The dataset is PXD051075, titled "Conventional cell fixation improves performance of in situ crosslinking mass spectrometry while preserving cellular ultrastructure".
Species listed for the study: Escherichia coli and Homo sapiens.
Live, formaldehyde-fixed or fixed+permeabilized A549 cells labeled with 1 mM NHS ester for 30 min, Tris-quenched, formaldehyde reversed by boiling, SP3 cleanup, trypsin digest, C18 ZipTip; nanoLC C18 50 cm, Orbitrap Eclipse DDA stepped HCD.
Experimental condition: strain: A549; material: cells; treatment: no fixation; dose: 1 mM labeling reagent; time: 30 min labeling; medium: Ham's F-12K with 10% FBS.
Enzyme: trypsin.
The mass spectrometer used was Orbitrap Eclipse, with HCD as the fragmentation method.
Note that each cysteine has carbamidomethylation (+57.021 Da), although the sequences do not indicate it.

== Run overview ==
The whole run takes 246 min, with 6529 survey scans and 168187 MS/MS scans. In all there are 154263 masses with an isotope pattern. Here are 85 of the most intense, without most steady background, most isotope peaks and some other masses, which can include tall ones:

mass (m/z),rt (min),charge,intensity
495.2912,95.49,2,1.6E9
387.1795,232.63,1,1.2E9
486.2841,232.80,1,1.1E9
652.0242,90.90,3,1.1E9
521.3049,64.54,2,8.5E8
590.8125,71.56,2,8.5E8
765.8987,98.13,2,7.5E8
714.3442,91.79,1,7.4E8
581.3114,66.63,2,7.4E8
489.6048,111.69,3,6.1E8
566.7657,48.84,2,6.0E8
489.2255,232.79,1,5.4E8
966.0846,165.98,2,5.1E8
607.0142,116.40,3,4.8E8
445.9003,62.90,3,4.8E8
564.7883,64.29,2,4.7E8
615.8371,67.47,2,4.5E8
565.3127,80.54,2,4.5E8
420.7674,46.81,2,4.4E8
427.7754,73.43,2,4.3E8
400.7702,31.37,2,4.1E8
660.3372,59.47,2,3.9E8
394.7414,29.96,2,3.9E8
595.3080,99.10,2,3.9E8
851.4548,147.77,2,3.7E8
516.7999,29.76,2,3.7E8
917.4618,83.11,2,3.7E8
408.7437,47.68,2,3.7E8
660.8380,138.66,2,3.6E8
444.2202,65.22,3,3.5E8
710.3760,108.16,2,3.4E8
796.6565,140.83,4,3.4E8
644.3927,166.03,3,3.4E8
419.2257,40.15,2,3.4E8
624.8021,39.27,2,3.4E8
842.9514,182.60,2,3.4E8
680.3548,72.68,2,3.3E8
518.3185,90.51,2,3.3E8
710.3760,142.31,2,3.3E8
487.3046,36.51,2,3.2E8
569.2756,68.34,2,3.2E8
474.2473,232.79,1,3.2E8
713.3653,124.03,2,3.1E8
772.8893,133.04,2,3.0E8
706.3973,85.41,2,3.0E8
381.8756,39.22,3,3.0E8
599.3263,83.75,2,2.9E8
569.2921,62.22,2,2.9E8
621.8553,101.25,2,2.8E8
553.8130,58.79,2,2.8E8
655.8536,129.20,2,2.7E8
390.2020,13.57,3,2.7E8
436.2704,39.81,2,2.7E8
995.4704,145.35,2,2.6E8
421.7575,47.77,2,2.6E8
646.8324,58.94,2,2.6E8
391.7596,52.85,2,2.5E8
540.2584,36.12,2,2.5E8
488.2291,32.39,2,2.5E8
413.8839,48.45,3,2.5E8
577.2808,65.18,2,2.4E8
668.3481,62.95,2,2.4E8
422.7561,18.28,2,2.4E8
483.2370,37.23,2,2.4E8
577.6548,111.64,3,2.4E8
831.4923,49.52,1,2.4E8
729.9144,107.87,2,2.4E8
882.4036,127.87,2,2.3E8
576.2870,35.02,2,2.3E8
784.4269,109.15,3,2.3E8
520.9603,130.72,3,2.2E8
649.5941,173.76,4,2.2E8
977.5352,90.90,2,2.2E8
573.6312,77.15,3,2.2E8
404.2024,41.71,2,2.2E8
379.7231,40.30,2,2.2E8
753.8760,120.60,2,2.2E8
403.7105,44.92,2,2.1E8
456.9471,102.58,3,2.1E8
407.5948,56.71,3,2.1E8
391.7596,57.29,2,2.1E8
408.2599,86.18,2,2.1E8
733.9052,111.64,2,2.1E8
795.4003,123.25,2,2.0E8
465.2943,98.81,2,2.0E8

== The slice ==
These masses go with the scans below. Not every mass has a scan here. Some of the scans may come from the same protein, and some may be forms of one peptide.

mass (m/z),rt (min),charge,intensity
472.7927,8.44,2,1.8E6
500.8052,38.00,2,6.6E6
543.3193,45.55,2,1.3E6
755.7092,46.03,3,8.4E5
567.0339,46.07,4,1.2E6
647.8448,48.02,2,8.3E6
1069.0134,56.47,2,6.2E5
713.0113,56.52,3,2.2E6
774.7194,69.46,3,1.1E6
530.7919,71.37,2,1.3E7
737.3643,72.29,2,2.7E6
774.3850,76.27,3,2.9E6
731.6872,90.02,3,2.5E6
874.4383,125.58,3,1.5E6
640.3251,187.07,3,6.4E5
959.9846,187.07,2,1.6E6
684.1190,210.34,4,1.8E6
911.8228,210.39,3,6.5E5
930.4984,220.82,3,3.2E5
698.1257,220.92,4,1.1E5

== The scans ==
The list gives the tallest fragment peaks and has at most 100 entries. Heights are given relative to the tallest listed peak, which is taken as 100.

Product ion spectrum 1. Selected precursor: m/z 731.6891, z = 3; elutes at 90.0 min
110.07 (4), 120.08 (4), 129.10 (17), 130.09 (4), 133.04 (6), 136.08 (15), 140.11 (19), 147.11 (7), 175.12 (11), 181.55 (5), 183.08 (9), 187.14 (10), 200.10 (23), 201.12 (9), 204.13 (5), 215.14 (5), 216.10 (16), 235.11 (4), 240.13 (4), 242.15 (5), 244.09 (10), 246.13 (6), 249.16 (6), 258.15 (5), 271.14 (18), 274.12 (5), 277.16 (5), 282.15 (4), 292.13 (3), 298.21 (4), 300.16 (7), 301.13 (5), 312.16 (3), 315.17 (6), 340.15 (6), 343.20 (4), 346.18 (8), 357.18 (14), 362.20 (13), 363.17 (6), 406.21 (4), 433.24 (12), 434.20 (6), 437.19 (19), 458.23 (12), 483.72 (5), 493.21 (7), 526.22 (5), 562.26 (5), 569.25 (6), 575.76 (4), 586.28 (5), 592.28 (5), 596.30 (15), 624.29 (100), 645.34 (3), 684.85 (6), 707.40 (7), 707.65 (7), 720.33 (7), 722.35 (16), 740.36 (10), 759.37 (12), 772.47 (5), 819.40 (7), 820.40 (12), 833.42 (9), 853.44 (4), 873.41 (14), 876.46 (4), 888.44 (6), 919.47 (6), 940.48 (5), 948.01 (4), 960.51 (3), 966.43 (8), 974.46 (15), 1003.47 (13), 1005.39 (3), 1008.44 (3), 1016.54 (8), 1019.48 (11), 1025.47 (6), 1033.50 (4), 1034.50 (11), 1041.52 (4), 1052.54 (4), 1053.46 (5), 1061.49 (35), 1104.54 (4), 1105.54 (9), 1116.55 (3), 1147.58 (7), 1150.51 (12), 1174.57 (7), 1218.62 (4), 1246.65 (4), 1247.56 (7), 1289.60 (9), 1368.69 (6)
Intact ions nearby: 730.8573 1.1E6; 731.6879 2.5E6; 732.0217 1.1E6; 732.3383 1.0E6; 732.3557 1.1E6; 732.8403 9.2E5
Peak annotations:
m/z 147.11: y1+ +K
m/z 362.20: y3+ +SQ
m/z 433.24: y4+ +A
m/z 596.30: y5+ +Y
m/z 759.37: y6+ +Y
m/z 873.41: y7+ +N
m/z 974.46: y8+ +T
m/z 1061.49: y9+ +S
m/z 1174.57: y10+ +I
m/z 1289.60: y11+ +D
m/z 200.10: b2+ +AQ
m/z 271.14: b3+ +A
m/z 434.20: b4+ +Y
m/z 562.26: b5+ +Q
m/z 720.33: b7+ +TG
m/z 1019.48: b9+ +K(prop)D
m/z 129.10: y1-H2O+
m/z 130.09: y1-NH3+
m/z 258.15: y2-NH3+
m/z 183.08: b2-NH3+
m/z 406.21: a4+
m/z 343.20: int. TGK(prop)
m/z 357.18: int. GK(prop)D
m/z 363.17: int. QAY
m/z 458.23: int. TGK(prop)D
m/z 136.08: imm Y
Call: AQAYQTGK(prop)DISTNYYASQK
How sure: 0.90
Protein: Endoplasmin (HSP90B1, P14625)

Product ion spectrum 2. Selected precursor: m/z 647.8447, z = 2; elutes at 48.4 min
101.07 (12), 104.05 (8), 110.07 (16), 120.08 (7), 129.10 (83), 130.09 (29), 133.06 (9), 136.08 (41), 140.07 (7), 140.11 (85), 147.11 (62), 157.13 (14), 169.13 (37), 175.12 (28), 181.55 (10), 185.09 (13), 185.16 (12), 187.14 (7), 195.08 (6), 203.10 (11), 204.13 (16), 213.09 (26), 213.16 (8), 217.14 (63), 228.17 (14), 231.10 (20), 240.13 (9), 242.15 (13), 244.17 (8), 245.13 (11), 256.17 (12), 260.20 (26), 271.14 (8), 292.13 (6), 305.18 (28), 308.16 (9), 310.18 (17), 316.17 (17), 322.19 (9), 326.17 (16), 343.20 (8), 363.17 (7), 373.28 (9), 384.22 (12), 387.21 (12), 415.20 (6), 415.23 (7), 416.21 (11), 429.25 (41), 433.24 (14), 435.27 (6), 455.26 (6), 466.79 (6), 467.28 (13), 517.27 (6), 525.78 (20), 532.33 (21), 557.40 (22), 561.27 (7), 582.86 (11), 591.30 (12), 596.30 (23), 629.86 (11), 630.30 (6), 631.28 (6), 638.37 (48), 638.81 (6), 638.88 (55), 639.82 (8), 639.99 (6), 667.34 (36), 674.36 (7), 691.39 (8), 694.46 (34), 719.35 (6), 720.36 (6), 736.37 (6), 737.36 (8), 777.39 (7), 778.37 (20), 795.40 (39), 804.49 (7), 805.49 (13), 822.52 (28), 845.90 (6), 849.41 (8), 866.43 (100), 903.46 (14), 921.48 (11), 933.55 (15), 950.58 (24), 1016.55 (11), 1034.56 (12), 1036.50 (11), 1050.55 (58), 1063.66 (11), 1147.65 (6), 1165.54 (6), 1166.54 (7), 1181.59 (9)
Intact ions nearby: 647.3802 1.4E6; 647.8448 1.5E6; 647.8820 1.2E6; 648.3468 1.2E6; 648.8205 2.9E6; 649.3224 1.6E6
Peak annotations:
m/z 147.11: y1+ +K
m/z 204.13: y2+ +G
m/z 305.18: y3+ +T
m/z 433.24: y4+ +Q
m/z 596.30: y5+ +Y
m/z 667.34: y6+ +A
m/z 795.40: y7+ +Q
m/z 866.43: y8+ +A
m/z 1050.55: y9+ +K(prop)
m/z 525.78: y9++
m/z 1181.59: y10+ +M
m/z 591.30: y10++
m/z 245.13: b2+ +IM
m/z 429.25: b3+ +K(prop)
m/z 129.10: y1-H2O+
m/z 130.09: y1-NH3+
m/z 415.23: y4-H2O+
m/z 416.21: y4-NH3+
m/z 777.39: y7-H2O+
m/z 778.37: y7-NH3+
m/z 849.41: y8-NH3+
m/z 517.27: y9-NH3++
m/z 217.14: a2+
m/z 271.14: int. AQA
m/z 363.17: int. QAY
m/z 384.22: int. K(prop)AQ
m/z 387.21: int. MK(prop)A
m/z 455.26: int. K(prop)AQA
m/z 101.07: imm Q
m/z 104.05: imm M
m/z 136.08: imm Y
Call: IMK(prop)AQAYQTGK
How sure: 0.90
Protein: Endoplasmin (HSP90B1, P14625) (or a close relative)

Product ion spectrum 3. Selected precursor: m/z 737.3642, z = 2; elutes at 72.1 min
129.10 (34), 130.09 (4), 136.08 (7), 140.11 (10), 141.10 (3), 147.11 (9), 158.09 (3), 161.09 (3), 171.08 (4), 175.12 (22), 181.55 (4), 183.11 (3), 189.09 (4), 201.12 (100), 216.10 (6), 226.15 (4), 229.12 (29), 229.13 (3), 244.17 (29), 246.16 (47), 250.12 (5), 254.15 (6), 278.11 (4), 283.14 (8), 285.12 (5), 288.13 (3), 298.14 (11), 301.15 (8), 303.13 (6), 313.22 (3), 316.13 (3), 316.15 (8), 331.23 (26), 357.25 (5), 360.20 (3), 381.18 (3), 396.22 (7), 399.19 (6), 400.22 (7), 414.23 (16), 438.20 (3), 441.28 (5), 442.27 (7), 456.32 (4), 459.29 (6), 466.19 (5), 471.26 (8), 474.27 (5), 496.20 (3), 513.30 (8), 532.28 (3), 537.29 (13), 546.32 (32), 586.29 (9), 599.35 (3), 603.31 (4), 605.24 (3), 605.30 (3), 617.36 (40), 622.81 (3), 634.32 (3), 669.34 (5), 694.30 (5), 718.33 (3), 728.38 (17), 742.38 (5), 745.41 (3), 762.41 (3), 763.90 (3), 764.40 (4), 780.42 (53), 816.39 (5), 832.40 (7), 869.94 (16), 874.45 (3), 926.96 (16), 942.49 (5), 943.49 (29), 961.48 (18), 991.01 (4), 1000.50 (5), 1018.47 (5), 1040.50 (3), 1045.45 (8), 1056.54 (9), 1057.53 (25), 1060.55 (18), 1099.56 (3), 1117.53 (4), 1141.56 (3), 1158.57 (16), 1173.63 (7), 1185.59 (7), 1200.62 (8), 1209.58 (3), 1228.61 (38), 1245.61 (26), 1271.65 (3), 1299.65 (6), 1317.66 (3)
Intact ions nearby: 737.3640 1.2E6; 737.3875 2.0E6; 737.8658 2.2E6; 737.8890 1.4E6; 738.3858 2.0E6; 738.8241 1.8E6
Peak annotations:
m/z 147.11: y1+ +K
m/z 331.23: y2+ +K(prop)
m/z 459.29: y3+ +Q
m/z 546.32: y4+ +S
m/z 617.36: y5+ +A
m/z 780.42: y6+ +Y
m/z 943.49: y7+ +Y
m/z 1057.53: y8+ +N
m/z 1158.57: y9+ +T
m/z 1245.61: y10+ +S
m/z 229.12: b2+ +DI
m/z 316.15: b3+ +S
m/z 694.30: b6+ +TNY
m/z 129.10: y1-H2O+
m/z 130.09: y1-NH3+
m/z 313.22: y2-H2O+
m/z 441.28: y3-H2O+
m/z 442.27: y3-NH3+
m/z 599.35: y5-H2O+
m/z 762.41: y6-H2O+
m/z 1040.50: y8-NH3+
m/z 1141.56: y9-NH3+
m/z 298.14: b3-H2O+
m/z 399.19: b4-H2O+
m/z 201.12: a2+
m/z 161.09: int. ST-CO
m/z 171.08: int. ST-H2O
m/z 189.09: int. ST
m/z 216.10: int. TN
m/z 250.12: int. NY-CO
m/z 278.11: int. NY
m/z 285.12: int. STN-H2O
m/z 303.13: int. STN
m/z 400.22: int. SQK(prop)
m/z 466.19: int. STNY
m/z 471.26: int. ASQK(prop)
m/z 136.08: imm Y
Call: DISTNYYASQK(prop)K
How sure: 0.90
Protein: Endoplasmin (HSP90B1, P14625)

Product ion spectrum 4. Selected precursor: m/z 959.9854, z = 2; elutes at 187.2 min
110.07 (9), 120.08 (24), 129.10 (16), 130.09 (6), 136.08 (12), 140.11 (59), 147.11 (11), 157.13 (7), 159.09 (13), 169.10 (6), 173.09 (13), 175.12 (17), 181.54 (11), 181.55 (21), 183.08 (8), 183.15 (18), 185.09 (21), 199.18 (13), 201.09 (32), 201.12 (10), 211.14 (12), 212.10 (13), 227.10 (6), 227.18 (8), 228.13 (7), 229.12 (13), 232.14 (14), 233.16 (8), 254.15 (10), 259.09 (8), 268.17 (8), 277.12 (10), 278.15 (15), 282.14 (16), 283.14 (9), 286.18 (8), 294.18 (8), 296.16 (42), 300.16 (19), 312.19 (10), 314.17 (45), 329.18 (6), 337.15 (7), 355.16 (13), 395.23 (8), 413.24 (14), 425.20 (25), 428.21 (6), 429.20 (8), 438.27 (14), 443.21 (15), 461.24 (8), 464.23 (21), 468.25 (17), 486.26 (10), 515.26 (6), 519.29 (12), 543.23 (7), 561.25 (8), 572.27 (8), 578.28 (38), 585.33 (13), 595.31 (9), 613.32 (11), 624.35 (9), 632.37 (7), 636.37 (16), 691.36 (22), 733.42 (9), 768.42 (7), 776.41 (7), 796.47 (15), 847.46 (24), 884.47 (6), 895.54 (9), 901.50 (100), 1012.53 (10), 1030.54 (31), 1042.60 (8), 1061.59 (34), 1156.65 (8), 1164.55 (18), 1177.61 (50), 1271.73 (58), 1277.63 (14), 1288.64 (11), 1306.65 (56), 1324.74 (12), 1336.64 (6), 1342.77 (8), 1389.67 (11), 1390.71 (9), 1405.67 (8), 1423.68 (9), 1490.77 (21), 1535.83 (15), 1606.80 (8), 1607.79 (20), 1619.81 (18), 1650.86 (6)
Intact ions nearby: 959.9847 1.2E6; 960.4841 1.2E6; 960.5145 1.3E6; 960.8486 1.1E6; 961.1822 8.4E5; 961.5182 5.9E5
Peak annotations:
m/z 147.11: y1+ +K
m/z 278.15: y2+ +M
m/z 464.23: y3+ +W
m/z 578.28: y4+ +N
m/z 691.36: y5+ +L
m/z 901.50: y7+ +PL
m/z 1030.54: y8+ +E
m/z 1177.61: y9+ +F
m/z 1306.65: y10+ +E
m/z 1490.77: y11+ +K(prop)
m/z 1619.81: y12+ +E
m/z 201.09: b2+ +EA
m/z 300.16: b3+ +V
m/z 429.20: b4+ +E
m/z 613.32: b5+ +K(prop)
m/z 129.10: y1-H2O+
m/z 130.09: y1-NH3+
m/z 561.25: y4-NH3+
m/z 884.47: y7-NH3+
m/z 1012.53: y8-H2O+
m/z 1288.64: y10-H2O+
m/z 183.08: b2-H2O+
m/z 282.14: b3-H2O+
m/z 595.31: b5-H2O+
m/z 173.09: a2+
m/z 585.33: a5+
m/z 395.23: int. VEK(prop)-H2O
m/z 413.24: int. VEK(prop)
m/z 425.20: int. EK(prop)E-H2O
m/z 438.27: int. PLLN
m/z 443.21: int. EK(prop)E
m/z 461.24: int. K(prop)EF
m/z 624.35: int. PLLNW
m/z 120.08: imm F
m/z 159.09: imm W
Call: EAVEK(prop)EFEPLLNWMK
How sure: 0.90
Protein: Endoplasmin (HSP90B1, P14625)

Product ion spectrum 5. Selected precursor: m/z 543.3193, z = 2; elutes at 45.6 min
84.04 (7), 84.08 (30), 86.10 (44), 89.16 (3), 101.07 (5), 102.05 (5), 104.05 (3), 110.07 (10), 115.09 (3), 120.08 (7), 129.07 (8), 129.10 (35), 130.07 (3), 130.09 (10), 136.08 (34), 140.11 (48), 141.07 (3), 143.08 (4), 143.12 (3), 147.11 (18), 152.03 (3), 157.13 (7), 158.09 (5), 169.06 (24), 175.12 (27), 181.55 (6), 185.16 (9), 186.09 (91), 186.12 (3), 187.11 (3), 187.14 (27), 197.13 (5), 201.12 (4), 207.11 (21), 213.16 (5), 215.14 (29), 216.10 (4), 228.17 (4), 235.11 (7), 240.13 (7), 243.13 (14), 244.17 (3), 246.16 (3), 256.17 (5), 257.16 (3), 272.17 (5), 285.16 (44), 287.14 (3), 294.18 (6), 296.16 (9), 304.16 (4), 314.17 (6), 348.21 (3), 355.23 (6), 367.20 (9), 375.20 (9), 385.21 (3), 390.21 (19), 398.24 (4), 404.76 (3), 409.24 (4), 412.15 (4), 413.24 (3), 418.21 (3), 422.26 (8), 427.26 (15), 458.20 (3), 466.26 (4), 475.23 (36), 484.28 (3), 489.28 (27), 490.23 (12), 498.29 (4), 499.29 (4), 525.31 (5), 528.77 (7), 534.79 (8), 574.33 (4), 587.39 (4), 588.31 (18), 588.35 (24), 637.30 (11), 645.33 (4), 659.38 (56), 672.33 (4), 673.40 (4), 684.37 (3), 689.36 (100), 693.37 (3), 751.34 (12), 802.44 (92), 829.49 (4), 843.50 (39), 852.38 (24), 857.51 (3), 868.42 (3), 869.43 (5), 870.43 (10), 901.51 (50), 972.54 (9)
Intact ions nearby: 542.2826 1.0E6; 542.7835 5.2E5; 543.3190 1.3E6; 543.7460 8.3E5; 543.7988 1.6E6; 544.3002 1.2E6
Peak annotations:
m/z 175.12: y1+ +R
m/z 390.21: y3+ +SQ
m/z 489.28: y4+ +V
m/z 588.35: y5+ +V
m/z 659.38: y6+ +A
m/z 843.50: y7+ +K(prop)
m/z 422.26: y7++
m/z 972.54: y8+ +E
m/z 243.13: b2+ +IE
m/z 427.26: b3+ +K(prop)
m/z 498.29: b4+ +A
m/z 158.09: y1-NH3+
m/z 409.24: b3-H2O+
m/z 215.14: a2+
m/z 355.23: int. K(prop)AV
m/z 367.20: int. EK(prop)A-H2O
m/z 385.21: int. EK(prop)A
m/z 484.28: int. EK(prop)AV
m/z 84.04: imm E-H2O
m/z 86.10: imm L/I
m/z 101.07: imm Q
m/z 102.05: imm E
Call: IEK(prop)AVVSQR
How sure: 0.90
Protein: Endoplasmin (HSP90B1, P14625)

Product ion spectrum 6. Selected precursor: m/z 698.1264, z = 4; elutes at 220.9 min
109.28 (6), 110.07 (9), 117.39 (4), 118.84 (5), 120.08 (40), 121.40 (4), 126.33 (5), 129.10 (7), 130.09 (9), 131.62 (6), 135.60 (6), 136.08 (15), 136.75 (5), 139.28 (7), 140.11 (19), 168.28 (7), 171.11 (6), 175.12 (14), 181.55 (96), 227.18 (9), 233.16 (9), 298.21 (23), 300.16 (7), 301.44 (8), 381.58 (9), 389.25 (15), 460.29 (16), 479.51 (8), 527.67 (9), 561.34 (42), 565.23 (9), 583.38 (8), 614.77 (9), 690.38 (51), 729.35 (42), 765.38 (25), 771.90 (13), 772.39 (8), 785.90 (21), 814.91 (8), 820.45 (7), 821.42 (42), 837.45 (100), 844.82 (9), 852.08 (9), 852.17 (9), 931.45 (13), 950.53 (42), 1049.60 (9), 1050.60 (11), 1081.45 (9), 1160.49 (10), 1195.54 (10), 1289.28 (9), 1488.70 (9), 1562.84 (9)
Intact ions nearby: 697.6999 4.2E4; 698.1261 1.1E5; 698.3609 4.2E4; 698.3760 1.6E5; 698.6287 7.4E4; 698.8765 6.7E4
Peak annotations:
m/z 175.12: y1+ +R
m/z 389.25: y3+ +TL
m/z 460.29: y4+ +A
m/z 561.34: y5+ +T
m/z 690.38: y6+ +E
m/z 837.45: y7+ +F
m/z 950.53: y8+ +L
m/z 1049.60: y9+ +V
m/z 298.21: b2+ +IK(prop)
m/z 729.35: b12++
m/z 785.90: b13++ +L
m/z 821.42: b14++ +A
m/z 171.11: int. AV
m/z 300.16: int. DLA
m/z 120.08: imm F
m/z 1050.60: y9+ isotope
Call: IK(prop)EDEDDKTVLDLAVVLFETATLR
How sure: 0.80
Also possible: none of these (prob. 0.20)
Protein: Endoplasmin (HSP90B1, P14625), if the peptide is right

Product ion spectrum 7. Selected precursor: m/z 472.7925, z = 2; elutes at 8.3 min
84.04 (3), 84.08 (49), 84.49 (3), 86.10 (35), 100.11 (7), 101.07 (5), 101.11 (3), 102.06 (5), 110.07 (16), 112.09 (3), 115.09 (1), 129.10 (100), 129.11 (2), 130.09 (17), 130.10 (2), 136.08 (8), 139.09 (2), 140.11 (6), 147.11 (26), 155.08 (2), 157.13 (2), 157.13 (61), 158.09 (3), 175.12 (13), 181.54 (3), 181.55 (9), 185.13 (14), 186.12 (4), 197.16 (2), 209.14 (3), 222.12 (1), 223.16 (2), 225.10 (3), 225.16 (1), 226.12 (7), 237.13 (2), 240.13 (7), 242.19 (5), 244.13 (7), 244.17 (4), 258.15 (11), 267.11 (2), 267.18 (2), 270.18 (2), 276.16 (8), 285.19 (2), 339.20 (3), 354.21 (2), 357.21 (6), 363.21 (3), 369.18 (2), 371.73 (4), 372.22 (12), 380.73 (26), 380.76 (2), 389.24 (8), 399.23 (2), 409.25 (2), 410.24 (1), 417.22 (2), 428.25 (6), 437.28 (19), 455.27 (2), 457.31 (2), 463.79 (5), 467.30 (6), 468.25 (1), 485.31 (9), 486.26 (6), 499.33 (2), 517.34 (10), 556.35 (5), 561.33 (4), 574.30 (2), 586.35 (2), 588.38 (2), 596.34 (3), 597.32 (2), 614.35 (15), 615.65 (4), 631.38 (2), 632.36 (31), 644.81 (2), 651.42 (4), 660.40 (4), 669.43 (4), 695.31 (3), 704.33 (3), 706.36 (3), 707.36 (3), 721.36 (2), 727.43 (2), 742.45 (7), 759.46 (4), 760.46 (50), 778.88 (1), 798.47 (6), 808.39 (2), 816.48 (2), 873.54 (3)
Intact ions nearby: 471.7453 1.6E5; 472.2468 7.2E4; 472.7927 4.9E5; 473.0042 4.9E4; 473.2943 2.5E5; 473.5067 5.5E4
Peak annotations:
m/z 147.11: y1+ +K
m/z 276.16: y2+ +E
m/z 389.24: y3+ +I
m/z 517.34: y4+ +K
m/z 632.36: y5+ +D
m/z 760.46: y6+ +K
m/z 380.73: y6++
m/z 873.54: y7+ +I
m/z 437.28: y7++
m/z 185.13: b2+ +AI
m/z 428.25: b4+ +KD
m/z 556.35: b5+ +K
m/z 669.43: b6+ +I
m/z 798.47: b7+ +E
m/z 129.10: y1-H2O+
m/z 130.09: y1-NH3+
m/z 258.15: y2-H2O+
m/z 499.33: y4-H2O+
m/z 614.35: y5-H2O+
m/z 742.45: y6-H2O+
m/z 371.73: y6-H2O++
m/z 372.22: y6-NH3++
m/z 410.24: b4-H2O+
m/z 651.42: b6-H2O+
m/z 157.13: a2+
m/z 463.79: precursor-H2O++
m/z 242.19: int. IK
m/z 244.13: int. KD
m/z 357.21: int. IKD
m/z 485.31: int. IKDK
m/z 486.26: int. DKIE
m/z 84.04: imm E-H2O
m/z 84.08: imm K-NH3
m/z 86.10: imm L/I
m/z 101.11: imm K
m/z 102.06: imm E
Call: AIKDKIEK
How sure: 0.50
Also possible: ALKDKIEK (prob. 0.50)
Protein: Endoplasmin (HSP90B1, P14625) (or a close relative)

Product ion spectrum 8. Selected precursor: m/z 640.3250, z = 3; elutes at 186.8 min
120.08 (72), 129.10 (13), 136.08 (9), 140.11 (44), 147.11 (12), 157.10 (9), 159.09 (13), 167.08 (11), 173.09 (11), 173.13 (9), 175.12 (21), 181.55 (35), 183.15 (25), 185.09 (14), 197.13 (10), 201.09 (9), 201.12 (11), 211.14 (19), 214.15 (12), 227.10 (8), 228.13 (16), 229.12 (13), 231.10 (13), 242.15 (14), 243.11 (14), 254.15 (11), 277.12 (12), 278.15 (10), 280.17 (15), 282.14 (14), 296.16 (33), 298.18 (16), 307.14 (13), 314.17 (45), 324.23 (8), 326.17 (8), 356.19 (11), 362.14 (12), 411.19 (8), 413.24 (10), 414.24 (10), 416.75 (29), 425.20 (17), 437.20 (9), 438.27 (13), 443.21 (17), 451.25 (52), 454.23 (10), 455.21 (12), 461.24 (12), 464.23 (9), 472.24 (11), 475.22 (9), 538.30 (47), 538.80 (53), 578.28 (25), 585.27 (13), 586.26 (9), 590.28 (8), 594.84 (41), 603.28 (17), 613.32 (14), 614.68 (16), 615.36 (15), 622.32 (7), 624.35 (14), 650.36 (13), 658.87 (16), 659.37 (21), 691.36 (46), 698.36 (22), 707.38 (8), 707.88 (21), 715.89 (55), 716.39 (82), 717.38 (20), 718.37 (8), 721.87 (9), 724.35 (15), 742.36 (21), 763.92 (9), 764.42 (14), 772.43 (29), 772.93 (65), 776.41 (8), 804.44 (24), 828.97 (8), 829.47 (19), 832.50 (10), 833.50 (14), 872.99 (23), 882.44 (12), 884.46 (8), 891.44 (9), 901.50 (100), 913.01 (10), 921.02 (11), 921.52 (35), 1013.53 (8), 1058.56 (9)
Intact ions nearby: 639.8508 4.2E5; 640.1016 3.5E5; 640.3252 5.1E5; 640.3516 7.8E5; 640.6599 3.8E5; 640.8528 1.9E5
Same neutral mass as scan 4, at another charge and at about the same time. Shared peaks include that scan's b2+, b5+, y1+, y2+, y3+, y4+, y5+ and y7+.
Peak annotations:
m/z 147.11: y1+ +K
m/z 278.15: y2+ +M
m/z 464.23: y3+ +W
m/z 578.28: y4+ +N
m/z 691.36: y5+ +L
m/z 804.44: y6+ +L
m/z 901.50: y7+ +P
m/z 451.25: y7++
m/z 201.09: b2+ +EA
m/z 613.32: b5+ +VEK(prop)
m/z 742.36: b6+ +E
m/z 129.10: y1-H2O+
m/z 884.46: y7-NH3+
m/z 282.14: b3-H2O+
m/z 411.19: b4-H2O+
m/z 724.35: b6-H2O+
m/z 173.09: a2+
m/z 324.23: int. PLL
m/z 413.24: int. VEK(prop)
m/z 425.20: int. EK(prop)E-H2O
m/z 438.27: int. PLLN
m/z 443.21: int. EK(prop)E
m/z 461.24: int. K(prop)EF
m/z 590.28: int. EK(prop)EF
m/z 624.35: int. PLLNW
m/z 120.08: imm F
m/z 159.09: imm W
Call: EAVEK(prop)EFEPLLNWMK
How sure: 0.90
Protein: Endoplasmin (HSP90B1, P14625)

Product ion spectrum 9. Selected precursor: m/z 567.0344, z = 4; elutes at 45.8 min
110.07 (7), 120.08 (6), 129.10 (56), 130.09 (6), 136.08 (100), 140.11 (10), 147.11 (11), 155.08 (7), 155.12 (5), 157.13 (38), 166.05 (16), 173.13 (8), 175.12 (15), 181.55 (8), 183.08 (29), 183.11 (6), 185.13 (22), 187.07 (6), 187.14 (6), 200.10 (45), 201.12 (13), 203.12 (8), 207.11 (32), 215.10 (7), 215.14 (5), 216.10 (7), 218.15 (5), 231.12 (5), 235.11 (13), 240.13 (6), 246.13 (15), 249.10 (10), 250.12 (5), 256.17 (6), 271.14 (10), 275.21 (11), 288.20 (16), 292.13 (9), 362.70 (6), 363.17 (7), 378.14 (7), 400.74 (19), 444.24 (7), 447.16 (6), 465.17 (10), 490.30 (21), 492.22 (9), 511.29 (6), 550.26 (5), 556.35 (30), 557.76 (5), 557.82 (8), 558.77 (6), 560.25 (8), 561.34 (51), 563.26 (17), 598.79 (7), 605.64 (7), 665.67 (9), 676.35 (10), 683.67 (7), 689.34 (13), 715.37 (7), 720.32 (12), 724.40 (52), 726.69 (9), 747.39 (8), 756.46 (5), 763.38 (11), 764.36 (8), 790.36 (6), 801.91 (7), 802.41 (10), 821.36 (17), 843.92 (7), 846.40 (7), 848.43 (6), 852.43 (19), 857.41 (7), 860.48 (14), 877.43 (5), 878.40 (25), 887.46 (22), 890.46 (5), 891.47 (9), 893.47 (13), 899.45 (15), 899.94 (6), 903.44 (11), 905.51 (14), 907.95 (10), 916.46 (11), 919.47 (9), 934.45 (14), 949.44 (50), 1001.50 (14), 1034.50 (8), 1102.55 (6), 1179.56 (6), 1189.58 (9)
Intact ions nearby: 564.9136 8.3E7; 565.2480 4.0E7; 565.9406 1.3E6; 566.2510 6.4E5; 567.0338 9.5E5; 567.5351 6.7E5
Relative to scan 1, the neutral mass is about 72.06 Da heavier. Recurring here: scan 1's b2+, b3+ and y1+.
Peak annotations:
m/z 147.11: y1+ +K
m/z 275.21: y2+ +K
m/z 490.30: y4+ +SQ
m/z 561.34: y5+ +A
m/z 724.40: y6+ +Y
m/z 362.70: y6++
m/z 887.46: y7+ +Y
m/z 444.24: y7++
m/z 1001.50: y8+ +N
m/z 1102.55: y9+ +T
m/z 1189.58: y10+ +S
m/z 801.91: y14++
m/z 852.43: y15++ +T
m/z 916.46: y16++ +Q
m/z 665.67: y17+++ +Y
m/z 689.34: y18+++ +A
m/z 200.10: b2+ +AQ
m/z 271.14: b3+ +A
m/z 848.43: b8+
m/z 129.10: y1-H2O+
m/z 130.09: y1-NH3+
m/z 843.92: y15-NH3++
m/z 907.95: y16-NH3++
m/z 183.08: b2-NH3+
m/z 363.17: int. QAY
m/z 136.08: imm Y
m/z 802.41: y14++ isotope
Call: AQAYQTGKDISTNYYASQKK
How sure: 0.99
Protein: Endoplasmin (HSP90B1, P14625)

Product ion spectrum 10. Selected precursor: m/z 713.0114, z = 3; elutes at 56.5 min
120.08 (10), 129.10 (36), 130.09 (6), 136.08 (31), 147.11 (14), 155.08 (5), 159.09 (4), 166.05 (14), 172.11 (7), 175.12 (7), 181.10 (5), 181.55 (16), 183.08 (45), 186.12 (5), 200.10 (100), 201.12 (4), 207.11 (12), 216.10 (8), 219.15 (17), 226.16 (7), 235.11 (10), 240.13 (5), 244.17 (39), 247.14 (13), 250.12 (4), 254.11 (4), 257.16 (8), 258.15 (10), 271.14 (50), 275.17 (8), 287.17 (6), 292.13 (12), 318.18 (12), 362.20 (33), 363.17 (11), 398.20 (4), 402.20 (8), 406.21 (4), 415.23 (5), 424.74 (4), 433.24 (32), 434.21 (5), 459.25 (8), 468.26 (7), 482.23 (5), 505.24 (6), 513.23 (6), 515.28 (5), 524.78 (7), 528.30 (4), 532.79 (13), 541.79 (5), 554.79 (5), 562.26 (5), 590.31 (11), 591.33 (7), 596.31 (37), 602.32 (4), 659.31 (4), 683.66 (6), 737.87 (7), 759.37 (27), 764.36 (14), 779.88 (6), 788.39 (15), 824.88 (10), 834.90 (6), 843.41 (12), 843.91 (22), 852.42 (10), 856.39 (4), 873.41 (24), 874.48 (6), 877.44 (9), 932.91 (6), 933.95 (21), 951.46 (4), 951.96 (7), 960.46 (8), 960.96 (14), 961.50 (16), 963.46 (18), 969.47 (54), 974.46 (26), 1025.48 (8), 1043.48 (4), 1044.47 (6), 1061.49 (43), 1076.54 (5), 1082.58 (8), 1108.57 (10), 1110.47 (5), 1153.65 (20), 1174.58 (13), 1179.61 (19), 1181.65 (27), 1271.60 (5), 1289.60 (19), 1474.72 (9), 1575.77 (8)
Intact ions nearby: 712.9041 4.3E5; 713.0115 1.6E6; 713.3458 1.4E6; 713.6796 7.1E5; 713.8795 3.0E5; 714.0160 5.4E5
Relative to scan 1, this peptide measures about 56.03 Da lighter. Recurring here: scan 1's y4+, y5+, y6+, y7+, y8+, y9+, y10+ and y11+. Shifted by that mass: scan 1's b9+ to 963.46.
Peak annotations:
m/z 147.11: y1+ +K
m/z 275.17: y2+ +Q
m/z 362.20: y3+ +S
m/z 433.24: y4+ +A
m/z 596.31: y5+ +Y
m/z 759.37: y6+ +Y
m/z 873.41: y7+ +N
m/z 974.46: y8+ +T
m/z 1061.49: y9+ +S
m/z 1174.58: y10+ +I
m/z 1289.60: y11+ +D
m/z 1474.72: y13+ +GK
m/z 737.87: y13++
m/z 1575.77: y14+ +T
m/z 788.39: y14++
m/z 852.42: y15++ +Q
m/z 933.95: y16++ +Y
m/z 969.47: y17++ +A
m/z 200.10: b2+ +AQ
m/z 271.14: b3+ +A
m/z 434.21: b4+ +Y
m/z 562.26: b5+ +Q
m/z 963.46: b9+
m/z 482.23: b9++
m/z 1076.54: b10+ +I
m/z 129.10: y1-H2O+
m/z 130.09: y1-NH3+
m/z 257.16: y2-H2O+
m/z 258.15: y2-NH3+
m/z 415.23: y4-H2O+
m/z 856.39: y7-NH3+
m/z 1043.48: y9-H2O+
m/z 1044.47: y9-NH3+
m/z 1271.60: y11-H2O+
m/z 779.88: y14-NH3++
m/z 843.41: y15-H2O++
m/z 960.46: y17-H2O++
m/z 960.96: y17-NH3++
m/z 183.08: b2-NH3+
m/z 254.11: b3-NH3+
m/z 172.11: a2+
m/z 406.21: a4+
m/z 186.12: int. GK
m/z 201.12: int. IS
m/z 207.11: int. AY-CO
m/z 216.10: int. TN
m/z 235.11: int. AY
m/z 287.17: int. TGK
m/z 292.13: int. YQ
m/z 363.17: int. QAY
m/z 402.20: int. TGKD
m/z 136.08: imm Y
m/z 843.91: y15-H2O++ isotope
Call: AQAYQTGKDISTNYYASQK
How sure: 0.99
Protein: Endoplasmin (HSP90B1, P14625)

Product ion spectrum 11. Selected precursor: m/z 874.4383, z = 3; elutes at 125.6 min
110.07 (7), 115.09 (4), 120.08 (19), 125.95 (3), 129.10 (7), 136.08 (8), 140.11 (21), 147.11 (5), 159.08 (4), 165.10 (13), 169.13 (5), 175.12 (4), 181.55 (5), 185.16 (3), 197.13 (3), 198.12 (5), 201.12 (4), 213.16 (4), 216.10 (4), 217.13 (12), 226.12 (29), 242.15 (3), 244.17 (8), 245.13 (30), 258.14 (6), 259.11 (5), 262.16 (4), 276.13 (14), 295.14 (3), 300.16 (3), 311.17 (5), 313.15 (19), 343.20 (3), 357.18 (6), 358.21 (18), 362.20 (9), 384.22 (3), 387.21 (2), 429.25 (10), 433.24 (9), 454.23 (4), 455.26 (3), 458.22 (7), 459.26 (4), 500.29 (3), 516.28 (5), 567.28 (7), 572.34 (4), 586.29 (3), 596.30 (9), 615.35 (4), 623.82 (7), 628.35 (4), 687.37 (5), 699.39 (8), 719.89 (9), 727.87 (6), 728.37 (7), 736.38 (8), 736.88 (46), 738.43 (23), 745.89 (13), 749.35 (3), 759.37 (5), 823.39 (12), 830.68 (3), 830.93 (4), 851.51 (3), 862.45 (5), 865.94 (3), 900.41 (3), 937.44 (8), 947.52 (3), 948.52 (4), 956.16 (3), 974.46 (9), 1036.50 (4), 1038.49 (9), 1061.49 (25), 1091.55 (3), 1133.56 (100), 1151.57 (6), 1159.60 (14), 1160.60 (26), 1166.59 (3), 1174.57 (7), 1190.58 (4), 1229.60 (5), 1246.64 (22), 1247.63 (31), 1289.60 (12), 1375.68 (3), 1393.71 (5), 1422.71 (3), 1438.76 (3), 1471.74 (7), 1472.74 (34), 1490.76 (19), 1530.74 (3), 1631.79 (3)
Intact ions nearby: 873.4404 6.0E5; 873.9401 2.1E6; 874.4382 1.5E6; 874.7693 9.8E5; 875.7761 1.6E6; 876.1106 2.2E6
Compared with scan 1, this peptide measures about 428.25 Da heavier. Shared peaks include that scan's y3+, y4+, y5+, y6+, y8+, y9+, y10+ and y11+. Moved by the same mass: that scan's b2+ to 628.35 (b5+ here), b3+ to 699.39 (b6+ here), b4+ to 862.45 (b7+ here).
Peak annotations:
m/z 147.11: y1+ +K
m/z 362.20: y3+ +SQ
m/z 433.24: y4+ +A
m/z 596.30: y5+ +Y
m/z 759.37: y6+ +Y
m/z 974.46: y8+ +TN
m/z 1061.49: y9+ +S
m/z 1174.57: y10+ +I
m/z 1289.60: y11+ +D
m/z 1530.74: y13+ +GK(prop)
m/z 1631.79: y14+ +T
m/z 245.13: b2+ +IM
m/z 429.25: b3+ +K(prop)
m/z 500.29: b4+ +A
m/z 628.35: b5+ +Q
m/z 699.39: b6+ +A
m/z 862.45: b7+ +Y
m/z 1091.55: b9+ +QT
m/z 129.10: y1-H2O+
m/z 258.14: y2-NH3+
m/z 865.94: b15-H2O++
m/z 217.13: a2+
m/z 343.20: int. TGK(prop)
m/z 357.18: int. GK(prop)D
m/z 384.22: int. K(prop)AQ
m/z 387.21: int. MK(prop)A
m/z 458.22: int. TGK(prop)D
m/z 136.08: imm Y
Call: IMK(prop)AQAYQTGK(prop)DISTNYYASQK
How sure: 0.90
Protein: Endoplasmin (HSP90B1, P14625)

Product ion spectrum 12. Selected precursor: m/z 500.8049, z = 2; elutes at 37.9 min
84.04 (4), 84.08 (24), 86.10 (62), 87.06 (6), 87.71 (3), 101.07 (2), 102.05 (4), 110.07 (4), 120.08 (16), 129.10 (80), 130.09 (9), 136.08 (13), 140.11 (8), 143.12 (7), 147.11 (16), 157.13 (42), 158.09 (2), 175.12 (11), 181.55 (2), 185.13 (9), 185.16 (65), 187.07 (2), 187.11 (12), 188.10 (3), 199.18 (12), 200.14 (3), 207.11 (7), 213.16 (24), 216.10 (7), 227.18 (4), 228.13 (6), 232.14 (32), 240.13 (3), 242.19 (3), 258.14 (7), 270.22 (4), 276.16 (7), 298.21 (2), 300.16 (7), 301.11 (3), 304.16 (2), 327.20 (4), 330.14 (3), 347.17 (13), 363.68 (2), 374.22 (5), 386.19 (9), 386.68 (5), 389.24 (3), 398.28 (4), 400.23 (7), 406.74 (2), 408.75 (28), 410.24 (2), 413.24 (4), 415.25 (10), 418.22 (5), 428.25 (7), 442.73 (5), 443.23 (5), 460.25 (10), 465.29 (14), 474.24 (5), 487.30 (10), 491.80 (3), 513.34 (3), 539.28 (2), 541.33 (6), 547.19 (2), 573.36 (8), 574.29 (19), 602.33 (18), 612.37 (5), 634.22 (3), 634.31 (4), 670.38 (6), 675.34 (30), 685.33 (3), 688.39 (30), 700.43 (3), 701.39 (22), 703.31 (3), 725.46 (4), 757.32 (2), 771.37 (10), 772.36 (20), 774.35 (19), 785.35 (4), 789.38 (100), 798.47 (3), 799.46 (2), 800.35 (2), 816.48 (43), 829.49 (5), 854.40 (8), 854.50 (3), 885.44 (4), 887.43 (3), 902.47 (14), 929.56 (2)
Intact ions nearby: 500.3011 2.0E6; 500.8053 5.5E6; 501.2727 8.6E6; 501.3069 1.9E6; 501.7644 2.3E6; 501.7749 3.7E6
Peak annotations:
m/z 147.11: y1+ +K
m/z 276.16: y2+ +E
m/z 389.24: y3+ +I
m/z 573.36: y4+ +K(prop)
m/z 688.39: y5+ +D
m/z 816.48: y6+ +K
m/z 408.75: y6++
m/z 929.56: y7+ +I
m/z 465.29: y7++
m/z 185.13: b2+ +AI
m/z 428.25: b4+ +KD
m/z 612.37: b5+ +K(prop)
m/z 725.46: b6+ +I
m/z 854.50: b7+ +E
m/z 129.10: y1-H2O+
m/z 130.09: y1-NH3+
m/z 258.14: y2-H2O+
m/z 670.38: y5-H2O+
m/z 798.47: y6-H2O+
m/z 799.46: y6-NH3+
m/z 400.23: y6-NH3++
m/z 410.24: b4-H2O+
m/z 157.13: a2+
m/z 491.80: precursor-H2O++
m/z 413.24: int. DK(prop)I
m/z 541.33: int. IKDK(prop)
m/z 84.04: imm E-H2O
m/z 84.08: imm K-NH3
m/z 86.10: imm L/I
m/z 102.05: imm E
Call: AIKDK(prop)IEK
How sure: 0.45
Also possible: ALKDK(prop)IEK (prob. 0.45)
Protein: Endoplasmin (HSP90B1, P14625) (or a close relative)

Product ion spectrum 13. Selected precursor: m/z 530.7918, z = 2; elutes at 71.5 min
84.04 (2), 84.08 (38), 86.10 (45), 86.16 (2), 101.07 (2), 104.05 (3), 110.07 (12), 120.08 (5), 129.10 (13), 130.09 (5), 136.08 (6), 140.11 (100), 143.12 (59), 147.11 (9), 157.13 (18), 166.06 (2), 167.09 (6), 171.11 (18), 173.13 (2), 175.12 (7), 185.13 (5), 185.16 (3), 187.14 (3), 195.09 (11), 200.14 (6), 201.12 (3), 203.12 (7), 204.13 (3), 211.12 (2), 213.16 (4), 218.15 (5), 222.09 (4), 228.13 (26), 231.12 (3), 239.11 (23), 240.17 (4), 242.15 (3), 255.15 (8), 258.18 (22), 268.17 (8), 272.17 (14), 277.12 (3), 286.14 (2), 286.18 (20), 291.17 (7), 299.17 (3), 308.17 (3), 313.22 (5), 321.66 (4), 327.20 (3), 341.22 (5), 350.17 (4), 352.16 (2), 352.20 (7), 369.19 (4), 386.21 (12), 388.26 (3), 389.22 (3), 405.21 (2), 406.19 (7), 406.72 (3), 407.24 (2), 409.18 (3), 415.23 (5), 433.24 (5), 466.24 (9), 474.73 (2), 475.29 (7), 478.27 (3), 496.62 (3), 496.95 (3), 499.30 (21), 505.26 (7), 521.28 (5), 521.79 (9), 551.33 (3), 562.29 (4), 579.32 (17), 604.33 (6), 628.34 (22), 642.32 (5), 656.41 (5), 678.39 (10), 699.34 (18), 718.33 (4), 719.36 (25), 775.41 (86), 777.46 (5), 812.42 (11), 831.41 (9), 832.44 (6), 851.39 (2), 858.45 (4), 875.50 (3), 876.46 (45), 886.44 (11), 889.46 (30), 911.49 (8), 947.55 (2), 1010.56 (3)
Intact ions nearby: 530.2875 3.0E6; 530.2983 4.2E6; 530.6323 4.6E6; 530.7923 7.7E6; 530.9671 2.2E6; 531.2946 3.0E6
Peak annotations:
m/z 175.12: y1+ +R
m/z 272.17: y2+ +P
m/z 386.21: y3+ +N
m/z 499.30: y4+ +I
m/z 628.34: y5+ +E
m/z 775.41: y6+ +F
m/z 876.46: y7+ +T
m/z 286.18: b2+ +K(prop)T
m/z 433.24: b3+ +F
m/z 562.29: b4+ +E
m/z 255.15: y2-NH3+
m/z 369.19: y3-NH3+
m/z 858.45: y7-H2O+
m/z 268.17: b2-H2O+
m/z 415.23: b3-H2O+
m/z 157.13: a1+
m/z 258.18: a2+
m/z 521.79: precursor-H2O++
m/z 84.04: imm E-H2O
m/z 86.10: imm L/I
m/z 120.08: imm F
Call: K(prop)TFEINPR
How sure: 0.85
Also possible: (prop)-KTFEINPR (prob. 0.05)
Protein: Endoplasmin (HSP90B1, P14625) (or a close relative)

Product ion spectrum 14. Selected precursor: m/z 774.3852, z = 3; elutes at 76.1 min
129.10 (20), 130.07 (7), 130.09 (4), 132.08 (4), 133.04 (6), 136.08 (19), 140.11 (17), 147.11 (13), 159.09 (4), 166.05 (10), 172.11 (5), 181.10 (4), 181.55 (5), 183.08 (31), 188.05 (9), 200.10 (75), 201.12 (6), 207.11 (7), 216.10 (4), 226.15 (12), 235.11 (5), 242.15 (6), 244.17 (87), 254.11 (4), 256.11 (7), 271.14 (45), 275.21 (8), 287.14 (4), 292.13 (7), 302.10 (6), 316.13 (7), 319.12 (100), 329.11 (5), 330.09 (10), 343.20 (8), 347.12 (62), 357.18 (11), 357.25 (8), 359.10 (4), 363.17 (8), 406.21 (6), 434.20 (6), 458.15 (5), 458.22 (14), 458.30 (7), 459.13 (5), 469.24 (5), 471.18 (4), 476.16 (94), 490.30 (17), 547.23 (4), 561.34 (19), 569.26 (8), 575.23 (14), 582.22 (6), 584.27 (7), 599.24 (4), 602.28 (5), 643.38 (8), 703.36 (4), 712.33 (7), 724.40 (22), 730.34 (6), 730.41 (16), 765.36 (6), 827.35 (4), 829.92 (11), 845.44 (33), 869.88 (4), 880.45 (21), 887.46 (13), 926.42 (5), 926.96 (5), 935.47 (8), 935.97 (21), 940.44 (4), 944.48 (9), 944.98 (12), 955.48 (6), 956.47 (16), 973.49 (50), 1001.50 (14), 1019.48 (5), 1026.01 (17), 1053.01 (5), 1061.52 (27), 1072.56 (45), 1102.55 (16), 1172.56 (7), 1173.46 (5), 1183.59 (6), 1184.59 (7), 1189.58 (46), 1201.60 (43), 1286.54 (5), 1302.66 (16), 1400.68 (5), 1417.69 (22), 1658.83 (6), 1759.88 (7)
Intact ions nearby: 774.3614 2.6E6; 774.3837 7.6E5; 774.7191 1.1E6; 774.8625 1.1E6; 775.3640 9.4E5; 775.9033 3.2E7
Compared with scan 9, the neutral mass is about 56.03 Da heavier. The peaks in common include that scan's y2+, y4+, y5+, y6+, y7+, y8+, y9+ and y10+. Shifted by that mass, divided by the ion's charge: that scan's y14++ to 829.92, y15++ to 880.45, y16++ to 944.48.
Peak annotations:
m/z 147.11: y1+ +K
m/z 275.21: y2+ +K
m/z 490.30: y4+ +SQ
m/z 561.34: y5+ +A
m/z 724.40: y6+ +Y
m/z 887.46: y7+ +Y
m/z 1001.50: y8+ +N
m/z 1102.55: y9+ +T
m/z 1189.58: y10+ +S
m/z 1302.66: y11+ +I
m/z 1417.69: y12+ +D
m/z 1658.83: y14+ +GK(prop)
m/z 829.92: y14++
m/z 1759.88: y15+ +T
m/z 880.45: y15++
m/z 944.48: y16++ +Q
m/z 1026.01: y17++ +Y
m/z 1061.52: y18++ +A
m/z 200.10: b2+ +AQ
m/z 271.14: b3+ +A
m/z 434.20: b4+ +Y
m/z 1019.48: b9+
m/z 129.10: y1-H2O+
m/z 130.09: y1-NH3+
m/z 1172.56: y10-NH3+
m/z 1400.68: y12-NH3+
m/z 935.47: y16-H2O++
m/z 935.97: y16-NH3++
m/z 1053.01: y18-NH3++
m/z 183.08: b2-NH3+
m/z 254.11: b3-NH3+
m/z 172.11: a2+
m/z 406.21: a4+
m/z 287.14: int. QTG
m/z 343.20: int. TGK(prop)
m/z 357.18: int. GK(prop)D
m/z 363.17: int. QAY
m/z 458.22: int. TGK(prop)D
m/z 136.08: imm Y
m/z 944.98: y16++ isotope
Call: AQAYQTGK(prop)DISTNYYASQKK
How sure: 0.90
Protein: Endoplasmin (HSP90B1, P14625)

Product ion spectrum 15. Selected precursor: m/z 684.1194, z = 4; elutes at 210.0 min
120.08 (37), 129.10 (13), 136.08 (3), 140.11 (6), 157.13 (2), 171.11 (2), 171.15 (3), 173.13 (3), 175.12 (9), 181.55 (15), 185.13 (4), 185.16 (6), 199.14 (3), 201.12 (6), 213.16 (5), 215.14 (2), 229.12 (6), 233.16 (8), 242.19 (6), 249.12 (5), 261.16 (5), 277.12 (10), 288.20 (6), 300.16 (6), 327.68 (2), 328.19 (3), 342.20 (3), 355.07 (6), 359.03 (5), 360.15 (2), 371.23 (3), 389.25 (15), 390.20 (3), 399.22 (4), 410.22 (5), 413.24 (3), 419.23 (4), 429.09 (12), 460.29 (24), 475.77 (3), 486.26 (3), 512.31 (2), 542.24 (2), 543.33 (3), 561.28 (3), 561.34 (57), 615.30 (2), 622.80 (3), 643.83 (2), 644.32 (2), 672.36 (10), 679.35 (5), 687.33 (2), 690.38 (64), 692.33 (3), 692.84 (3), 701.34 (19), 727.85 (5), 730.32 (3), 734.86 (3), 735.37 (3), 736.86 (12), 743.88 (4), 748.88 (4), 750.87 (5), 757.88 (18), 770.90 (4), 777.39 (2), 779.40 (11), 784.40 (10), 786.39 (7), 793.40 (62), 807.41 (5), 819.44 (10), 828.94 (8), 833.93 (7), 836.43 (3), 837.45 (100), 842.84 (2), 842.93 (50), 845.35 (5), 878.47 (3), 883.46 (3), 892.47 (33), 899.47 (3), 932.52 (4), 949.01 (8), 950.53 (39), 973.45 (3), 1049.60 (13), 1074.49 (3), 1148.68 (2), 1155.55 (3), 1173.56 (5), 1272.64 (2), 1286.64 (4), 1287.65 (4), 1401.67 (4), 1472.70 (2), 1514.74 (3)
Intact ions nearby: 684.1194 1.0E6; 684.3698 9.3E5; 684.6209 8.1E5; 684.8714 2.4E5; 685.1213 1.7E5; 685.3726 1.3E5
Peak annotations:
m/z 175.12: y1+ +R
m/z 288.20: y2+ +L
m/z 389.25: y3+ +T
m/z 460.29: y4+ +A
m/z 561.34: y5+ +T
m/z 690.38: y6+ +E
m/z 837.45: y7+ +F
m/z 419.23: y7++
m/z 950.53: y8+ +L
m/z 475.77: y8++
m/z 1049.60: y9+ +V
m/z 1148.68: y10+ +V
m/z 242.19: b2+ +IK
m/z 371.23: b3+ +E
m/z 486.26: b4+ +D
m/z 615.30: b5+ +E
m/z 730.32: b6+ +D
m/z 845.35: b7+ +D
m/z 973.45: b8+ +K
m/z 1074.49: b9+ +T
m/z 1173.56: b10+ +V
m/z 1286.64: b11+ +L
m/z 643.83: b11++
m/z 1401.67: b12+ +D
m/z 701.34: b12++
m/z 1514.74: b13+ +L
m/z 757.88: b13++
m/z 793.40: b14++ +A
m/z 842.93: b15++ +V
m/z 892.47: b16++ +V
m/z 949.01: b17++ +L
m/z 543.33: y5-H2O+
m/z 672.36: y6-H2O+
m/z 819.44: y7-H2O+
m/z 410.22: y7-H2O++
m/z 932.52: y8-H2O+
m/z 1155.55: b10-H2O+
m/z 692.33: b12-H2O++
m/z 748.88: b13-H2O++
m/z 784.40: b14-H2O++
m/z 833.93: b15-H2O++
m/z 883.46: b16-H2O++
m/z 157.13: int. LA-CO
m/z 171.11: int. AV
m/z 171.15: int. VV-CO
m/z 173.13: int. TV-CO
m/z 185.13: int. LA
m/z 185.16: int. VL-CO
m/z 199.14: int. VV
m/z 201.12: int. TV
m/z 213.16: int. VL
m/z 215.14: int. TL
m/z 229.12: int. LD
m/z 233.16: int. LF-CO
m/z 249.12: int. FE-CO
m/z 261.16: int. LF
m/z 277.12: int. FE
m/z 300.16: int. DLA
m/z 328.19: int. VLD
m/z 342.20: int. LDL
m/z 390.20: int. LFE
m/z 399.22: int. DLAV
m/z 413.24: int. LDLA
m/z 120.08: imm F
m/z 644.32: b11++ isotope
m/z 692.84: b12-H2O++ isotope
m/z 1287.65: b11+ isotope
Call: IKEDEDDKTVLDLAVVLFETATLR
How sure: 0.99
Protein: Endoplasmin (HSP90B1, P14625)

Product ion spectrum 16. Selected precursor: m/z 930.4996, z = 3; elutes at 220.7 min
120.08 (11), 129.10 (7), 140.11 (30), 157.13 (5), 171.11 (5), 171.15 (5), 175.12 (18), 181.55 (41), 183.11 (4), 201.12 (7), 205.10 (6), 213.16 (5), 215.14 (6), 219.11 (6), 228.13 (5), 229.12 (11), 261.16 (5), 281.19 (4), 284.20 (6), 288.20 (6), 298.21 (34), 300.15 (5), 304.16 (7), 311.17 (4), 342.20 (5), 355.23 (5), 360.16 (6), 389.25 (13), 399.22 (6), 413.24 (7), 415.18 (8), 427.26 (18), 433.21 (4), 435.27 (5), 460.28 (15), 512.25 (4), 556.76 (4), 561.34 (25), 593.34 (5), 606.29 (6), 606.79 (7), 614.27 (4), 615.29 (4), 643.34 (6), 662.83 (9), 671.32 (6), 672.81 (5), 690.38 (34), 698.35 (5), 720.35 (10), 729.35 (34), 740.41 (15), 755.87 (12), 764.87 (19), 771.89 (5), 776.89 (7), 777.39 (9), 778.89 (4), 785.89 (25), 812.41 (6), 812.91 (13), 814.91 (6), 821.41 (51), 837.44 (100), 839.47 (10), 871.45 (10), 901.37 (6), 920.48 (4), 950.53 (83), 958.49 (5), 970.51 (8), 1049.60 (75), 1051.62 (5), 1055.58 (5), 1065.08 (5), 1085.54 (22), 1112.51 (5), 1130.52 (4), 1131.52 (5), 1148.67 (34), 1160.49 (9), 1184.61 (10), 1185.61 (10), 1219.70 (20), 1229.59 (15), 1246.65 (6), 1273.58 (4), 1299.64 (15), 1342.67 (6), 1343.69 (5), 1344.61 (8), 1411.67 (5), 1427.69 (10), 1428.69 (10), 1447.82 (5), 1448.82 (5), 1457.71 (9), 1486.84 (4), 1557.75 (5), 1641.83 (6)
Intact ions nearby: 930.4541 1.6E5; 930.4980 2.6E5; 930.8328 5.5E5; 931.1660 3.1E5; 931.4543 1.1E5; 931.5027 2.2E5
Compared with scan 15, the neutral mass is about 56.03 Da heavier. Shared peaks include that scan's y3+, y4+, y5+, y6+, y7+, y8+, y9+ and y10+. Moved by the same mass: that scan's b2+ to 298.21, b3+ to 427.26, b5+ to 671.32, b7+ to 901.37, b9+ to 1130.52.
Peak annotations:
m/z 175.12: y1+ +R
m/z 288.20: y2+ +L
m/z 389.25: y3+ +T
m/z 460.28: y4+ +A
m/z 561.34: y5+ +T
m/z 690.38: y6+ +E
m/z 837.44: y7+ +F
m/z 950.53: y8+ +L
m/z 1049.60: y9+ +V
m/z 1148.67: y10+ +V
m/z 1219.70: y11+ +A
m/z 1447.82: y13+ +DL
m/z 1246.65: y22++
m/z 298.21: b2+ +IK(prop)
m/z 427.26: b3+ +E
m/z 671.32: b5+ +DE
m/z 901.37: b7+ +DD
m/z 1130.52: b9+ +KT
m/z 1229.59: b10+ +V
m/z 615.29: b10++
m/z 1342.67: b11+ +L
m/z 1457.71: b12+ +D
m/z 729.35: b12++
m/z 785.89: b13++ +L
m/z 1641.83: b14+ +A
m/z 821.41: b14++
m/z 920.48: b16++ +VV
m/z 281.19: b2-NH3+
m/z 1112.51: b9-H2O+
m/z 556.76: b9-H2O++
m/z 606.29: b10-H2O++
m/z 662.83: b11-H2O++
m/z 720.35: b12-H2O++
m/z 776.89: b13-H2O++
m/z 812.41: b14-H2O++
m/z 812.91: b14-NH3++
m/z 171.11: int. AV
m/z 183.11: int. TV-H2O
m/z 201.12: int. TV
m/z 213.16: int. VL
m/z 215.14: int. TL
m/z 229.12: int. LD
m/z 261.16: int. LF
m/z 284.20: int. LAV
m/z 300.15: int. DLA
m/z 342.20: int. LDL
m/z 399.22: int. DLAV
m/z 413.24: int. LDLA
m/z 120.08: imm F
m/z 606.79: b10-H2O++ isotope
m/z 777.39: b13-H2O++ isotope
m/z 1131.52: b9+ isotope
m/z 1448.82: y13+ isotope
Call: IK(prop)EDEDDKTVLDLAVVLFETATLR
How sure: 0.90
Protein: Endoplasmin (HSP90B1, P14625)

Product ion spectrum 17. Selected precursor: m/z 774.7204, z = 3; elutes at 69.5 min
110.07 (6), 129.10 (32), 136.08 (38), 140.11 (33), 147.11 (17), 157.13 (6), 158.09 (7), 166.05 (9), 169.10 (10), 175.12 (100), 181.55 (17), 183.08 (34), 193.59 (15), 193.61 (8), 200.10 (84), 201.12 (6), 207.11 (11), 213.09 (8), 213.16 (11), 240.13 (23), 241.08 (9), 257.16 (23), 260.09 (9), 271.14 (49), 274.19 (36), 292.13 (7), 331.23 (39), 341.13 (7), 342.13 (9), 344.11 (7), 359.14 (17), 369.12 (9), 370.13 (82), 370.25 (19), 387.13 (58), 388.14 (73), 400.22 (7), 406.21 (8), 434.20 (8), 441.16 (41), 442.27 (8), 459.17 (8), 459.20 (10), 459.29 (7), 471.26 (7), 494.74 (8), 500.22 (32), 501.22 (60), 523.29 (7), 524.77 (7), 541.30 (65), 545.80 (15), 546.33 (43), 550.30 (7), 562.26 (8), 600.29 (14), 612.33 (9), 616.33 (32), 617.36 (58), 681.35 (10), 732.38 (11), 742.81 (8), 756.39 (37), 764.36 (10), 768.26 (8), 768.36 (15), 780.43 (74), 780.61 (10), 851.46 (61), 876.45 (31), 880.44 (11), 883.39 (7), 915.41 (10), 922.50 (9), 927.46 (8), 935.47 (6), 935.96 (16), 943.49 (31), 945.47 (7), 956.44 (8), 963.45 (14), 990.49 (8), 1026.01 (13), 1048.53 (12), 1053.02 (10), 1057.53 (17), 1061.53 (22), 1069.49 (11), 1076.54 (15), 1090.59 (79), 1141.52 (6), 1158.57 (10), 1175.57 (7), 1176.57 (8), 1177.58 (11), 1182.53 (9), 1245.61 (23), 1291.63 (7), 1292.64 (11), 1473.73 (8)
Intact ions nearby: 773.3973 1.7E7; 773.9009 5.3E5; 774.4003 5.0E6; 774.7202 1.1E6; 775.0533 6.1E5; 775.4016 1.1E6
Peak annotations:
m/z 147.11: y1+ +K
m/z 331.23: y2+ +K(prop)
m/z 459.29: y3+ +Q
m/z 546.33: y4+ +S
m/z 617.36: y5+ +A
m/z 780.43: y6+ +Y
m/z 943.49: y7+ +Y
m/z 1057.53: y8+ +N
m/z 1158.57: y9+ +T
m/z 1245.61: y10+ +S
m/z 1473.73: y12+ +DI
m/z 880.44: y15++ +TGK
m/z 1026.01: y17++ +YQ
m/z 1061.53: y18++ +A
m/z 200.10: b2+ +AQ
m/z 271.14: b3+ +A
m/z 434.20: b4+ +Y
m/z 562.26: b5+ +Q
m/z 963.45: b9+
m/z 1076.54: b10+ +I
m/z 129.10: y1-H2O+
m/z 442.27: y3-NH3+
m/z 935.47: y16-H2O++
m/z 935.96: y16-NH3++
m/z 1053.02: y18-NH3++
m/z 183.08: b2-NH3+
m/z 406.21: a4+
m/z 400.22: int. SQK(prop)
m/z 471.26: int. ASQK(prop)
m/z 136.08: imm Y
Call: AQAYQTGKDISTNYYASQK(prop)K selected as M+1
How sure: 0.90
Protein: Endoplasmin (HSP90B1, P14625)

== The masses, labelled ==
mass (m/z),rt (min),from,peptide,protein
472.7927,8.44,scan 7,AIKDKIEK (I or L uncertain),HSP90B1 (or a close relative)
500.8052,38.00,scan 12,AIKDK(prop)IEK (I or L uncertain),HSP90B1 (or a close relative)
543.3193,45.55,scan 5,IEK(prop)AVVSQR,HSP90B1
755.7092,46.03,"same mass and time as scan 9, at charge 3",AQAYQTGKDISTNYYASQKK,HSP90B1
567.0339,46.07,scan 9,AQAYQTGKDISTNYYASQKK,HSP90B1
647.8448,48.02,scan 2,IMK(prop)AQAYQTGK,HSP90B1 (or a close relative)
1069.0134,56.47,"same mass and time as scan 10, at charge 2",AQAYQTGKDISTNYYASQK,HSP90B1
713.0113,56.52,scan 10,AQAYQTGKDISTNYYASQK,HSP90B1
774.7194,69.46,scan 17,AQAYQTGKDISTNYYASQK(prop)K selected as M+1,HSP90B1
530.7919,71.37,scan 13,K(prop)TFEINPR (site uncertain),HSP90B1 (or a close relative)
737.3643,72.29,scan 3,DISTNYYASQK(prop)K,HSP90B1
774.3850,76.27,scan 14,AQAYQTGK(prop)DISTNYYASQKK,HSP90B1
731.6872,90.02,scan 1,AQAYQTGK(prop)DISTNYYASQK,HSP90B1
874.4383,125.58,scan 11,IMK(prop)AQAYQTGK(prop)DISTNYYASQK,HSP90B1
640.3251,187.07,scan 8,EAVEK(prop)EFEPLLNWMK,HSP90B1
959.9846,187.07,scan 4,EAVEK(prop)EFEPLLNWMK,HSP90B1
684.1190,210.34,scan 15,IKEDEDDKTVLDLAVVLFETATLR,HSP90B1
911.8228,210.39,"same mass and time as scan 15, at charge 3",IKEDEDDKTVLDLAVVLFETATLR,HSP90B1
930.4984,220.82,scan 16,IK(prop)EDEDDKTVLDLAVVLFETATLR,HSP90B1
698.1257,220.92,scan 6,IK(prop)EDEDDKTVLDLAVVLFETATLR (uncertain),"HSP90B1, if the peptide is right"

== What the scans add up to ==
- Scans 1, 2, 3, 4, 5, 7, 8, 9, 10, 11, 12, 13, 14, 15, 16 and 17: 10 peptides of Endoplasmin (HSP90B1, P14625). These scans cover residues 609-623, 626-639, 661-690 and 701-724 of its 803 residues. 3 of the peptides could also come from a close relative. Scan 6 may belong here too.